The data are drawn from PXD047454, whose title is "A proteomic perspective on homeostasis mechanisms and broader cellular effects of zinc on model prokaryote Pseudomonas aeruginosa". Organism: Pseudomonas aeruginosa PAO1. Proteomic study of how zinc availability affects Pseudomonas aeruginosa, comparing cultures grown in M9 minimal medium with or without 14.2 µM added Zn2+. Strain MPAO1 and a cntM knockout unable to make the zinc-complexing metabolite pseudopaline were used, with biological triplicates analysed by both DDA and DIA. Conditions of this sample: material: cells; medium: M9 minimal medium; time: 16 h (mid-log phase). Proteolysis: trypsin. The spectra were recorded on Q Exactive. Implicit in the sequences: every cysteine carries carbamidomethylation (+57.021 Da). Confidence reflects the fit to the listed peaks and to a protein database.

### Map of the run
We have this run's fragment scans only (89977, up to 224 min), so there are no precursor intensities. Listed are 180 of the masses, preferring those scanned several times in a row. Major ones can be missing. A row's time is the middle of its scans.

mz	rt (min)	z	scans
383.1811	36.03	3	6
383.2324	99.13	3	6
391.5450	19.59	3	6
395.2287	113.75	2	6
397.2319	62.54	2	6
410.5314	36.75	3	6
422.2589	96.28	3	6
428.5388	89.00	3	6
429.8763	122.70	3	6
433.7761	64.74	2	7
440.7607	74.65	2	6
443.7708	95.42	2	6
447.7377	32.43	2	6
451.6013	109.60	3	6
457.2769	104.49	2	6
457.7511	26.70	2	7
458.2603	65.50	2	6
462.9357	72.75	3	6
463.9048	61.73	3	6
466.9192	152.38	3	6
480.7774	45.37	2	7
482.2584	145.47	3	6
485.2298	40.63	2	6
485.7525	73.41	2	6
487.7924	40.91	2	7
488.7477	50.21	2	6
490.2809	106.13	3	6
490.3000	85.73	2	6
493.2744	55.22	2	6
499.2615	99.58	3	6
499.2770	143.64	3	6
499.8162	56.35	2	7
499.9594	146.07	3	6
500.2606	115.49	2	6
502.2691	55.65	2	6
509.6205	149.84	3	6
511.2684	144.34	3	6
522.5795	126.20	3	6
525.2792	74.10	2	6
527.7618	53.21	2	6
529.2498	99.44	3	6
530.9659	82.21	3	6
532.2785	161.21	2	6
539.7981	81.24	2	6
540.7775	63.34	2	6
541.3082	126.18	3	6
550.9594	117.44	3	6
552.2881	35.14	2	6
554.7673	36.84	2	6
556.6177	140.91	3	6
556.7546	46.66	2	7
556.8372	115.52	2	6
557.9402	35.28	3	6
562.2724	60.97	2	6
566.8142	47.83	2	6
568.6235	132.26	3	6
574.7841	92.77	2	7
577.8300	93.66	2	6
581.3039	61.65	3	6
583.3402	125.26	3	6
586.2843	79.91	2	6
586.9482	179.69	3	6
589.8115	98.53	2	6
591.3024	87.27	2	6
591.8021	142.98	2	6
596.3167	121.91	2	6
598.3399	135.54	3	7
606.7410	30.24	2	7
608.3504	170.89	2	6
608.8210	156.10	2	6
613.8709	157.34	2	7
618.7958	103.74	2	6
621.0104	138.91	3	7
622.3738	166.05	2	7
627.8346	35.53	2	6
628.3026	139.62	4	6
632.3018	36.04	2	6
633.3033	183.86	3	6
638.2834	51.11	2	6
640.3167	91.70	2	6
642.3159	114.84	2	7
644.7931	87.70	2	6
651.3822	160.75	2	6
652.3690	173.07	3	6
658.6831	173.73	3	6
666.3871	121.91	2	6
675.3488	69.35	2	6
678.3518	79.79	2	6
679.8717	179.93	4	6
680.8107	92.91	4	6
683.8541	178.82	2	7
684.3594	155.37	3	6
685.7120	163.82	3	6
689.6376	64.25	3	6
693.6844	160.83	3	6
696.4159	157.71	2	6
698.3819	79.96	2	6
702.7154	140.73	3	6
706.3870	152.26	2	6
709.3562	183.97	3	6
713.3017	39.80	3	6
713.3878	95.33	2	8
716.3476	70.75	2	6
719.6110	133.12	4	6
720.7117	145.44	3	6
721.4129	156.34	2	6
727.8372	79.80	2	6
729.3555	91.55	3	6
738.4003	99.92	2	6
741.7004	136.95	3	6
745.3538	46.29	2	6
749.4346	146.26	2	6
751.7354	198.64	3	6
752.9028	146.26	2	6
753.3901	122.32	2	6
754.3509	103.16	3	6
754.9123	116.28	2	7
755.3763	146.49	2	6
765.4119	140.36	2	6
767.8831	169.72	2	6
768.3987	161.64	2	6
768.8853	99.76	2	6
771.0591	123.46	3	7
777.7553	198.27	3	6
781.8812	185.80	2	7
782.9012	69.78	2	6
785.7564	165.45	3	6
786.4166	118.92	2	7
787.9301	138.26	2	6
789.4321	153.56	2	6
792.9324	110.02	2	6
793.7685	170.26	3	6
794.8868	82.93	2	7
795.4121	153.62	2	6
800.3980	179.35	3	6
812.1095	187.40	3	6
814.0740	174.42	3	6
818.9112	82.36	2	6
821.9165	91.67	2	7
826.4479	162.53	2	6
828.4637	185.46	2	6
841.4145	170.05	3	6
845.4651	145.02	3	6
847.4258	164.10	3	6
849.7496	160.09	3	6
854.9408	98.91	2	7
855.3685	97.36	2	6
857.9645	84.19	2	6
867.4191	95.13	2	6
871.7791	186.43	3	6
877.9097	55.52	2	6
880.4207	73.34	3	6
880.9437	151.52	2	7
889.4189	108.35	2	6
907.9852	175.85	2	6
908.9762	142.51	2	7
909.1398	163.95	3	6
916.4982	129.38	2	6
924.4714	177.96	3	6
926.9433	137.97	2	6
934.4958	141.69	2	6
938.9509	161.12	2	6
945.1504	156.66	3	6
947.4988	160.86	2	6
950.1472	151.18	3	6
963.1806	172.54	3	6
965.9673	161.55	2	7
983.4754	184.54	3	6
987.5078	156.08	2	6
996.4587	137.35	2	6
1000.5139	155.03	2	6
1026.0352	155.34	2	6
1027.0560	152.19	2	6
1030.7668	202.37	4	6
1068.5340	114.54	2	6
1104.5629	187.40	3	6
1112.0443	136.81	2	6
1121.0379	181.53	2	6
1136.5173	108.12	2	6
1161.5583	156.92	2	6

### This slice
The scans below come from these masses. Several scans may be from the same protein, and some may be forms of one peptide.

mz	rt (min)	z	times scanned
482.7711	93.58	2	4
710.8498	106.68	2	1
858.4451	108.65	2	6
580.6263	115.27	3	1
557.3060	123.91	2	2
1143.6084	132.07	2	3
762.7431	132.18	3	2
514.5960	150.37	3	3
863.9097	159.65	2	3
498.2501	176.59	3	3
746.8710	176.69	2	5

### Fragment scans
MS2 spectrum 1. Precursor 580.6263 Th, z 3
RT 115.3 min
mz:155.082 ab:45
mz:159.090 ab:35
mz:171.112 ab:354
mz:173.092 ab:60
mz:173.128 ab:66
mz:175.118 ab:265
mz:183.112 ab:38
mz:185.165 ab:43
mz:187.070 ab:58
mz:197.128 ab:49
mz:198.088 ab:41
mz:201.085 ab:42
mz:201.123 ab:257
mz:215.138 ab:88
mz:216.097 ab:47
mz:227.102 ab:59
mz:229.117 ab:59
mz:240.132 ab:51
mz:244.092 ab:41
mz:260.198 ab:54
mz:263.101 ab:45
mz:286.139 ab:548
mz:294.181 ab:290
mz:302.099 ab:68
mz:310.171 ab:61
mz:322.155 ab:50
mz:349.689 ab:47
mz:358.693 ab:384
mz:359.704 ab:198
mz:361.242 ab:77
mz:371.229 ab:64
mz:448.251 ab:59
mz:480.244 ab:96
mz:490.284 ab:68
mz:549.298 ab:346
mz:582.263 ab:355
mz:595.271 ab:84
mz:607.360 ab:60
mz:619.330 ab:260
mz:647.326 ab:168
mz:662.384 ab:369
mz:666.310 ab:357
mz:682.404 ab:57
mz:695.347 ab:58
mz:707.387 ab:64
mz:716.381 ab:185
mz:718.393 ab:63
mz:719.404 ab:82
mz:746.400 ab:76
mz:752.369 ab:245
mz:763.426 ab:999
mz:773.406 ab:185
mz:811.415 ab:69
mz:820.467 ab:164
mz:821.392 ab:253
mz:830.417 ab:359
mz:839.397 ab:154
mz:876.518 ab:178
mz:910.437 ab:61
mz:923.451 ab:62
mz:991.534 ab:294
Assigned peaks:
260.198: y2 +LK
361.242: y3 +T
490.284: y4 +E
619.330: y5 +E
310.171: y5^2
716.381: y6 +P
358.693: y6^2
773.406: y7 +G
830.417: y8 +G
582.263: b4
695.347: b5 +I
752.369: b6 +G
839.397: b7 +S
910.437: b8 +A
349.689: y6-H2O^2
821.392: b7-H2O
198.088: int. GSA-H2O
216.097: int. GSA
286.139: int. DIG
Possible sequences:
1. YRFDIGSAGGPEETLK [firm]
From: Thiol:disulfide interchange protein DsbA (dsbA, P0C2B2)

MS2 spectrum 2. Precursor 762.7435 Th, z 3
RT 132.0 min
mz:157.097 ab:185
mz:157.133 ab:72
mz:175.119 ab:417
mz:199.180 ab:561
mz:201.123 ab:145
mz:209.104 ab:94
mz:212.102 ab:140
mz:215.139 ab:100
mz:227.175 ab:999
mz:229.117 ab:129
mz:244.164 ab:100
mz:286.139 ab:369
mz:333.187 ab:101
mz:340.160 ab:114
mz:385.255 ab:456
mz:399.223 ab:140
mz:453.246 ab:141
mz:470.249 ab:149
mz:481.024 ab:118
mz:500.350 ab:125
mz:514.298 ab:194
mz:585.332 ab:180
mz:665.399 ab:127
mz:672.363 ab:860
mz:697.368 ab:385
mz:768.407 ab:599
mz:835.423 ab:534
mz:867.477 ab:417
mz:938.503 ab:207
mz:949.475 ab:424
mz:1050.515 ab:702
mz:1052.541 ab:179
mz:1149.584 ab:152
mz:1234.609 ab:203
Assigned peaks:
175.119: y1 +R
385.255: y3 +PL
514.298: y4 +E
585.332: y5 +A
672.363: y6 +S
835.423: y7 +Y
949.475: y8 +N
1050.515: y9 +T
1149.584: y10 +V
227.175: b2 +II
665.399: b7
199.180: a2
201.123: int. LS
212.102: int. PN
340.160: int. PNGA
453.246: int. PNGAL
Possible sequences:
1. IIVPNGALSNGTVTNYSAEPLR [firm]
From: Small-conductance mechanosensitive channel (mscS_1, A0A072ZD80)
Another precursor seems to contribute: GVELVQLAHGNDLAVANIHASR, charge 3, m/z 762.08; its peaks: b2 157.097, b3 286.139, y3 333.187, b4 399.223, y4 470.249, y7 768.407, y8 867.477

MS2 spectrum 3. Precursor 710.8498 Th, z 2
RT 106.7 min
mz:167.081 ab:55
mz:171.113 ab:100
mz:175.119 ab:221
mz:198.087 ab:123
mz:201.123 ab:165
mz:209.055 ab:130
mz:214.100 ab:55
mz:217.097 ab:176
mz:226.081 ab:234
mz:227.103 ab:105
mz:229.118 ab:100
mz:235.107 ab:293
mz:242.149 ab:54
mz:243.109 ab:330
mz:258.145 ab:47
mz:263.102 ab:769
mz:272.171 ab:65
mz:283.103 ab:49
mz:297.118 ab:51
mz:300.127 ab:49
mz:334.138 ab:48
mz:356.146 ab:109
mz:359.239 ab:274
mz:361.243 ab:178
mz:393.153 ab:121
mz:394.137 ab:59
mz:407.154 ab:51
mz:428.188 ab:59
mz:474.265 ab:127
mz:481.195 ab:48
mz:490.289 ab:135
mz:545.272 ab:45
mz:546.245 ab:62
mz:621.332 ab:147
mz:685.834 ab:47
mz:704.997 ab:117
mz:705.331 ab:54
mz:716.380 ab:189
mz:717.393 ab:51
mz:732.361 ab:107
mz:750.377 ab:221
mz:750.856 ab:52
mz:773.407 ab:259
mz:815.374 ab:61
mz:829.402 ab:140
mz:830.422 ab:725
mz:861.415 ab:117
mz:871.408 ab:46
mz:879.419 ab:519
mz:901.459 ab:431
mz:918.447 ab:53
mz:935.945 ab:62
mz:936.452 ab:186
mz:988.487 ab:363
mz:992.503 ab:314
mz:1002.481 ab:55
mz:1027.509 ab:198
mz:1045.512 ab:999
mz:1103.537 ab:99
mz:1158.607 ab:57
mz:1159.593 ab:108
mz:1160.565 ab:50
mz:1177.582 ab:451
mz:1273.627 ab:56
Compared with scan 1, this peptide measures about 319.17 Da lighter. Shared peaks include scan 1's y3, y4, y6, y7 and y8.
Assigned peaks:
361.243: y3 +TLK
490.289: y4 +E
716.380: y6 +PE
773.407: y7 +G
830.422: y8 +G
901.459: y9 +A
988.487: y10 +S
1045.512: y11 +G
1158.607: y12 +I
1273.627: y13 +D
263.102: b2 +FD
1027.509: y11-H2O
235.107: a2
171.113: int. IG
201.123: int. DI-CO
227.103: int. PE
229.118: int. DI
258.145: int. IGS
356.146: int. PEE
Possible sequences:
1. FDIGSAGGPEETLK [firm]
From: Thiol:disulfide interchange protein DsbA (dsbA, P0C2B2)
Another precursor seems to contribute: NQGQIEEFDAIR, charge 2, m/z 710.35; its peaks: y1 175.119, b2 243.109, b3 300.127, y3 359.239, b4 428.188, y4 474.265, y5 621.332, y6 750.377, y7 879.419, y8 992.503, y10 1177.582

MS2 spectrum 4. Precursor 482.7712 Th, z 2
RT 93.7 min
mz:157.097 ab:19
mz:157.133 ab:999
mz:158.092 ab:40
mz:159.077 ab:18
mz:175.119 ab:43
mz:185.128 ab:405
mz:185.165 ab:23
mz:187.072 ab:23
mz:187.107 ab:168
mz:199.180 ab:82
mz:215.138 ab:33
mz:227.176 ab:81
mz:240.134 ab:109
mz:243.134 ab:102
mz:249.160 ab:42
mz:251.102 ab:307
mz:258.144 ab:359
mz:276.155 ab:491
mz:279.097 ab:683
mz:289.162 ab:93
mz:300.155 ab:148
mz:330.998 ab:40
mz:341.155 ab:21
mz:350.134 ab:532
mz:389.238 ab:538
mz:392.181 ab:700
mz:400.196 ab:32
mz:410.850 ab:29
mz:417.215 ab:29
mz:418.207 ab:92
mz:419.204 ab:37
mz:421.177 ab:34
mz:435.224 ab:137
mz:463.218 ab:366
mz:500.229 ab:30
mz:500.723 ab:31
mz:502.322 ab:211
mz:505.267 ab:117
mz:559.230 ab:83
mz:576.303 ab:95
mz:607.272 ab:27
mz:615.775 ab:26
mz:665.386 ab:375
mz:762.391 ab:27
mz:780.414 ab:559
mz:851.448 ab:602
Assigned peaks:
276.155: y2 +EK
389.238: y3 +I
502.322: y4 +L
665.386: y5 +Y
780.414: y6 +D
851.448: y7 +A
185.128: b2 +LA
300.155: b3 +D
463.218: b4 +Y
576.303: b5 +L
258.144: y2-H2O
157.133: a2
435.224: a4
159.077: int. AD-CO
187.072: int. AD
199.180: int. LI-CO
215.138: int. IE-CO
227.176: int. LI
243.134: int. IE
251.102: int. DY-CO
279.097: int. DY
350.134: int. ADY
392.181: int. DYL
505.267: int. DYLI
Possible sequences:
1. LADYLIEK [firm]
From: Thiol:disulfide interchange protein DsbA (dsbA, P0C2B2)

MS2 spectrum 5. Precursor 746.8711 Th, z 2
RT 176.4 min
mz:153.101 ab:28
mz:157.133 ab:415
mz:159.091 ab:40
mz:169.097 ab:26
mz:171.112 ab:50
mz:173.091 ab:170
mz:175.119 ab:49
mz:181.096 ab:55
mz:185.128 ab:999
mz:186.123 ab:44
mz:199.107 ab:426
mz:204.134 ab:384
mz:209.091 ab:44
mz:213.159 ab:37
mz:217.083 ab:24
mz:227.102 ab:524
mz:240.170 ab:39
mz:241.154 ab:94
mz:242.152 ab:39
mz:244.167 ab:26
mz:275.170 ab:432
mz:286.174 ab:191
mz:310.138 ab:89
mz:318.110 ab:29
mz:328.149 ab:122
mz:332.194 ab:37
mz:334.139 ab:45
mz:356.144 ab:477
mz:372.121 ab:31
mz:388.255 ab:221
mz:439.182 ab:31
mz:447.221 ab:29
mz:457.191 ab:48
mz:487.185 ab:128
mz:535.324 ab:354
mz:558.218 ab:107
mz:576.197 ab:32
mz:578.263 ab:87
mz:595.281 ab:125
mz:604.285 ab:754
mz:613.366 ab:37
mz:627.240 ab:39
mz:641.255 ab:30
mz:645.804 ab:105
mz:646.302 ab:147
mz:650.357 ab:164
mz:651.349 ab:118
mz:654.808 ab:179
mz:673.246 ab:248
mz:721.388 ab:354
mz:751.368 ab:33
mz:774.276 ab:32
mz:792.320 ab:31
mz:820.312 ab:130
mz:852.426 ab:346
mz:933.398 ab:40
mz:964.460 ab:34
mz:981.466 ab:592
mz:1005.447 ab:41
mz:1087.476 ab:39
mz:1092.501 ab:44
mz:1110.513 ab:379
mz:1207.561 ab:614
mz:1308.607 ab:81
Assigned peaks:
204.134: y2 +GK
275.170: y3 +A
388.255: y4 +L
535.324: y5 +F
721.388: y7 +AD
852.426: y8 +M
981.466: y9 +E
1110.513: y10 +E
1207.561: y11 +P
604.285: y11^2
1308.607: y12 +T
654.808: y12^2
185.128: b2 +LA
286.174: b3 +T
186.123: y2-H2O
1092.501: y10-H2O
595.281: y11-H2O^2
645.804: y12-H2O^2
646.302: y12-NH3^2
1087.476: b10-H2O
157.133: a2
171.112: int. TP-CO
173.091: int. AT
181.096: int. TP-H2O
199.107: int. TP
209.091: int. PE-H2O
227.102: int. PE
310.138: int. TPE-H2O
318.110: int. MAD
328.149: int. TPE
332.194: int. FLA
334.139: int. ADF
356.144: int. PEE
447.221: int. ADFL
457.191: int. TPEE
487.185: int. PEEM
558.218: int. PEEMA
673.246: int. PEEMAD
Possible sequences:
1. LATPEEMADFLAGK [firm]
From: Thiol:disulfide interchange protein DsbA (dsbA, P0C2B2)

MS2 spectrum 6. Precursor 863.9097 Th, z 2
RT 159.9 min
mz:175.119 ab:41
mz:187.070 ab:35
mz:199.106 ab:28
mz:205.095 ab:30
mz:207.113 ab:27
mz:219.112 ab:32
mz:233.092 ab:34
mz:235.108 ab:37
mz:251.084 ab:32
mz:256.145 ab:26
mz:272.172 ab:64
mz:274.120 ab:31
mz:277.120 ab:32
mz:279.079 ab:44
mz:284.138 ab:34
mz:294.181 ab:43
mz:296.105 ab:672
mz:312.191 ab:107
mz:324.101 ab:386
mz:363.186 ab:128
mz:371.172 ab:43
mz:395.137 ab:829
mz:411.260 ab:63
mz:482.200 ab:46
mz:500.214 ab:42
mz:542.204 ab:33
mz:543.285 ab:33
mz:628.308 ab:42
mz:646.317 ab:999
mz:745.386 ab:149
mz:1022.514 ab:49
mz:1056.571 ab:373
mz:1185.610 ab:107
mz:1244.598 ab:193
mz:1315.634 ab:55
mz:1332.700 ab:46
Assigned peaks:
363.186: y3 +SEK
646.317: y5 +PW
745.386: y6 +V
1056.571: y9 +PTI
1185.610: y10 +E
324.101: b2 +CY
395.137: b3 +A
542.204: b4 +F
628.308: y5-H2O
296.105: a2
199.106: int. PT
207.113: int. YA-CO
219.112: int. AF
235.108: int. YA
256.145: int. PW-CO
274.120: int. WS
277.120: int. FE
284.138: int. PW
294.181: int. PTI-H2O
312.191: int. PTI
371.172: int. PWS
411.260: int. PTIV
500.214: int. PWSE
Possible sequences:
1. CYAFEPTIVPWSEK [firm]
From: Thiol:disulfide interchange protein DsbA (dsbA, P0C2B2)

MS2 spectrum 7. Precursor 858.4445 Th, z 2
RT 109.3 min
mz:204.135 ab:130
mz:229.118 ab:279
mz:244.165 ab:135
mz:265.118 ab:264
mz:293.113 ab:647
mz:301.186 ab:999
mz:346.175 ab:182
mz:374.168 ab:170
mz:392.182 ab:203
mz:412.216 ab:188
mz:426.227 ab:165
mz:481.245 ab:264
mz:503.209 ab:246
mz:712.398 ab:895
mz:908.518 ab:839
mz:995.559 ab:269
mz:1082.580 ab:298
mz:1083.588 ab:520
Assigned peaks:
204.135: y2 +GK
301.186: y3 +P
712.398: y7
908.518: y9 +PV
995.559: y10 +S
1082.580: y11 +S
293.113: b2 +EY
392.182: b3 +V
412.216: y4-NH3
374.168: b3-H2O
503.209: b4-H2O
265.118: a2
229.118: int. VE
Possible sequences:
1. EYVELSSPVPVSQPGK [firm]
From: Thiol:disulfide interchange protein DsbA (dsbA, P0C2B2)

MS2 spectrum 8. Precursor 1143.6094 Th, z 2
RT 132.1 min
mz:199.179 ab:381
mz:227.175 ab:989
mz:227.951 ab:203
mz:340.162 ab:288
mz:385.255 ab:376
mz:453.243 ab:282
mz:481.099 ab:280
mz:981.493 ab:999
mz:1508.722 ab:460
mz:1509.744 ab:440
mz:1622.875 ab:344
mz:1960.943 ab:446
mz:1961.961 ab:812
Assigned peaks:
385.255: y3 +PLR
1508.722: y14
1960.943: y19
227.175: b2 +II
199.179: a2
340.162: int. PNGA
453.243: int. PNGAL
1961.961: y19 M+1
Possible sequences:
1. IIVPNGALSNGTVTNYSAEPLR [tentative]
From: Small-conductance mechanosensitive channel (mscS_1, A0A072ZD80), if the peptide is right

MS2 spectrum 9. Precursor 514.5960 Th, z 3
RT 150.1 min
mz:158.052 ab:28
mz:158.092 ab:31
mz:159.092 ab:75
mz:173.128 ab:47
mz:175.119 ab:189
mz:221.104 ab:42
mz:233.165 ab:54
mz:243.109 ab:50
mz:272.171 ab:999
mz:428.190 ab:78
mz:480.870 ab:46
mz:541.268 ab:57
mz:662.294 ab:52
Assigned peaks:
175.119: y1 +R
272.171: y2 +P
428.190: b4
541.268: b5 +I
158.092: a2
243.109: int. QN
Possible sequences:
1. NAQNILLAMADDPR [good]
From: Small-conductance mechanosensitive channel (mscS_1, A0A072ZD80)

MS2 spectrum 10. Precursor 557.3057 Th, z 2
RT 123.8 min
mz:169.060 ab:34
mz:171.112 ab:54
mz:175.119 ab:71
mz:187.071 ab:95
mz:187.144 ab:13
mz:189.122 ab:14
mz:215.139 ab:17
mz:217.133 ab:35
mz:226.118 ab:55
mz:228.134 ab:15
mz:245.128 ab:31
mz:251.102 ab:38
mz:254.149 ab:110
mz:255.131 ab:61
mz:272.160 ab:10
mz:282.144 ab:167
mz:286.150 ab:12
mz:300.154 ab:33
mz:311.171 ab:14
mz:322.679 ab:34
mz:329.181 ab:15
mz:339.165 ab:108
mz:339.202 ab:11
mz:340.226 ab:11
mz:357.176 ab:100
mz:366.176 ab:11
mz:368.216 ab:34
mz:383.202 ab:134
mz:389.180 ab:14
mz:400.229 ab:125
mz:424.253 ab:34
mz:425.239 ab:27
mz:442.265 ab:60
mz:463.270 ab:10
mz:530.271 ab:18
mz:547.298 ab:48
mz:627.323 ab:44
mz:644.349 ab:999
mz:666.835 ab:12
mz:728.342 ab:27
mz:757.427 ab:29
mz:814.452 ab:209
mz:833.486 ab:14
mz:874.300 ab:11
Assigned peaks:
175.119: y1 +R
400.229: y3 +PQ
547.298: y4 +F
644.349: y5 +P
322.679: y5^2
757.427: y6 +I
814.452: y7 +G
187.071: b2 +EG
300.154: b3 +I
357.176: b4 +G
286.150: y2-NH3
383.202: y3-NH3
530.271: y4-NH3
627.323: y5-NH3
169.060: b2-H2O
282.144: b3-H2O
339.165: b4-H2O
272.160: a3
329.181: a4
171.112: int. GI
217.133: int. PF-CO
226.118: int. PQ
228.134: int. GIG
245.128: int. PF
Possible sequences:
1. EGIGIPFPQR [firm]
From: Small-conductance mechanosensitive channel (mscS_1, A0A072ZD80)

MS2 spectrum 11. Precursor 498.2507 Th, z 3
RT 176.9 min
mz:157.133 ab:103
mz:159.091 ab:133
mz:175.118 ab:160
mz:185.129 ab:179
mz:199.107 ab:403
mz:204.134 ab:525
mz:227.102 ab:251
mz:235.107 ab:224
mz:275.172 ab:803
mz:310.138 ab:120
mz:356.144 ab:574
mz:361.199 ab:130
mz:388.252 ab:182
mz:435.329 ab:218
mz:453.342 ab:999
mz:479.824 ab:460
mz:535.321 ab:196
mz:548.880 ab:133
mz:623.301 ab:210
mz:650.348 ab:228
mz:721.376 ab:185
The same neutral mass as scan 5, at another charge and at about the same time. Recurring here: that scan's b2, y2, y3, y4, y5 and y7.
Assigned peaks:
204.134: y2 +GK
275.172: y3 +A
388.252: y4 +L
535.321: y5 +F
650.348: y6 +D
721.376: y7 +A
361.199: y7^2
185.129: b2 +LA
623.301: b6-H2O
157.133: a2
199.107: int. TP
227.102: int. PE
356.144: int. PEE
Possible sequences:
1. LATPEEMADFLAGK [firm]
From: Thiol:disulfide interchange protein DsbA (dsbA, P0C2B2)

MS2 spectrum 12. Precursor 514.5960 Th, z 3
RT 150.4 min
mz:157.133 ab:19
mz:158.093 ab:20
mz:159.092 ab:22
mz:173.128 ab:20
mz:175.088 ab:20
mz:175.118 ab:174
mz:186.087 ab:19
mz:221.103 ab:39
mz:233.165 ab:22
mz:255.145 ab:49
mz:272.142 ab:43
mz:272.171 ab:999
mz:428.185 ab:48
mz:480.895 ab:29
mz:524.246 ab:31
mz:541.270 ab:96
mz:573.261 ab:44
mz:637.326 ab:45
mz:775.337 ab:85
Same precursor as scan 9 and at about the same time. The peaks in common include that scan's b4, b5, y1 and y2.
Assigned peaks:
175.118: y1 +R
272.171: y2 +P
573.261: y5 +ADD
775.337: y7 +AM
186.087: b2 +NA
428.185: b4 +QN
541.270: b5 +I
255.145: y2-NH3
524.246: b5-NH3
637.326: b6-NH3
158.093: a2
Possible sequences:
1. NAQNILLAMADDPR [firm]
From: Small-conductance mechanosensitive channel (mscS_1, A0A072ZD80)

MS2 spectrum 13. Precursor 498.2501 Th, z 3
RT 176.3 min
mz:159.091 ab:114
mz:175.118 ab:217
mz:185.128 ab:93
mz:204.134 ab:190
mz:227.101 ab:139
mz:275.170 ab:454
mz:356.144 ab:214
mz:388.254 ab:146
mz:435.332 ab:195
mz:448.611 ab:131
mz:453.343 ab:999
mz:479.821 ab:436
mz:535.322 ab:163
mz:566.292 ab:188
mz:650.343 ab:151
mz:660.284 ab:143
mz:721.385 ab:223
Same neutral mass as scan 5, at another charge and at about the same time. Shared peaks include scan 5's b2, y2, y3, y4, y5 and y7.
Assigned peaks:
204.134: y2 +GK
275.170: y3 +A
388.254: y4 +L
535.322: y5 +F
650.343: y6 +D
721.385: y7 +A
185.128: b2 +LA
356.144: int. PEE
Possible sequences:
1. LATPEEMADFLAGK [firm]
From: Thiol:disulfide interchange protein DsbA (dsbA, P0C2B2)

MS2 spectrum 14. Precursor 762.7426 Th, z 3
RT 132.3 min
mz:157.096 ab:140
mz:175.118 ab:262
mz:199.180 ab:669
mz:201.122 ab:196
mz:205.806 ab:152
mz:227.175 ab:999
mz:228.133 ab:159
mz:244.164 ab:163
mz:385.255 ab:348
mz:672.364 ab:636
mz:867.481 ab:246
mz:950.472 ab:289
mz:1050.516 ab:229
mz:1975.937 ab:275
The same precursor as scan 2 and at about the same time. Recurring here: that scan's b2, y1, y3, y6 and y9.
Assigned peaks:
175.118: y1 +R
385.255: y3 +PL
672.364: y6 +SAE
1050.516: y9 +TNY
227.175: b2 +II
199.180: a2
201.122: int. LS
Possible sequences:
1. IIVPNGALSNGTVTNYSAEPLR [tentative]
From: Small-conductance mechanosensitive channel (mscS_1, A0A072ZD80), if the peptide is right

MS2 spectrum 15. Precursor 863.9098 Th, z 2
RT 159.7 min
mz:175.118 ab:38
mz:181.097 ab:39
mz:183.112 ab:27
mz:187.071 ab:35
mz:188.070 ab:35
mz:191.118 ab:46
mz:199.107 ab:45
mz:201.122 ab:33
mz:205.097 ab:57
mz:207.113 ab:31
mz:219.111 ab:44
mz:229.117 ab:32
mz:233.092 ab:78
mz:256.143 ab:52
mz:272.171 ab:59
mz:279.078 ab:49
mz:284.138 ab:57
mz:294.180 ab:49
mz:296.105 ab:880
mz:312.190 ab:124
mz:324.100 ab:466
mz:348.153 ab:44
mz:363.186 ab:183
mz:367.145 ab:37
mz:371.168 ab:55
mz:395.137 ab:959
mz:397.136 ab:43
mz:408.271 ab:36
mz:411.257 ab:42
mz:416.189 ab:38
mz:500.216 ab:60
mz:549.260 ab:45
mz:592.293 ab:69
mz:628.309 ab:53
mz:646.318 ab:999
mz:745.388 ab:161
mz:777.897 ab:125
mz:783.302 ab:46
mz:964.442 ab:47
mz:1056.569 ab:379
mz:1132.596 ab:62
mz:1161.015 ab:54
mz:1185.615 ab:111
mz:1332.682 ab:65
Same precursor as scan 6 and at about the same time. Recurring here: scan 6's b2, b3, y3, y5, y6, y9 and y10.
Assigned peaks:
363.186: y3 +SEK
549.260: y4 +W
646.318: y5 +P
745.388: y6 +V
1056.569: y9 +PTI
1185.615: y10 +E
1332.682: y11 +F
324.100: b2 +CY
395.137: b3 +A
628.309: y5-H2O
296.105: a2
367.145: a3
181.097: int. PT-H2O
191.118: int. AF-CO
199.107: int. PT
219.111: int. AF
256.143: int. PW-CO
284.138: int. PW
294.180: int. PTI-H2O
312.190: int. PTI
348.153: int. AFE
371.168: int. PWS
411.257: int. PTIV
500.216: int. PWSE
Possible sequences:
1. CYAFEPTIVPWSEK [firm]
From: Thiol:disulfide interchange protein DsbA (dsbA, P0C2B2)

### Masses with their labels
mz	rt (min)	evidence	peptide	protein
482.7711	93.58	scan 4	LADYLIEK	dsbA
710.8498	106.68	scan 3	FDIGSAGGPEETLK	dsbA
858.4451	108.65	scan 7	EYVELSSPVPVSQPGK	dsbA
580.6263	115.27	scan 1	YRFDIGSAGGPEETLK	dsbA
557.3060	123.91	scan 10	EGIGIPFPQR	Small-conductance mechanosensitive channel (A0A072ZD80)
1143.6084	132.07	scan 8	IIVPNGALSNGTVTNYSAEPLR (uncertain)	Small-conductance mechanosensitive channel (A0A072ZD80), if the peptide is right
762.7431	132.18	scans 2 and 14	IIVPNGALSNGTVTNYSAEPLR	Small-conductance mechanosensitive channel (A0A072ZD80)
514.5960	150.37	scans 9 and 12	NAQNILLAMADDPR	Small-conductance mechanosensitive channel (A0A072ZD80)
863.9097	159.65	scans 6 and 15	CYAFEPTIVPWSEK	dsbA
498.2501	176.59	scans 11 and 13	LATPEEMADFLAGK	dsbA
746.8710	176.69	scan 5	LATPEEMADFLAGK	dsbA

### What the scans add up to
- Scans 1, 3, 4, 5, 6, 7, 11, 13 and 15: 6 peptides of Thiol:disulfide interchange protein DsbA (dsbA, P0C2B2). These scans cover residues 30-45, 59-72, 124-137 and 181-204 of its 211 residues.
- Scans 2, 9, 10 and 12: 3 peptides of Small-conductance mechanosensitive channel (mscS_1, A0A072ZD80). These scans cover residues 158-179, 195-208 and 258-267 of its 278 residues. Scans 8 and 14 may belong here too.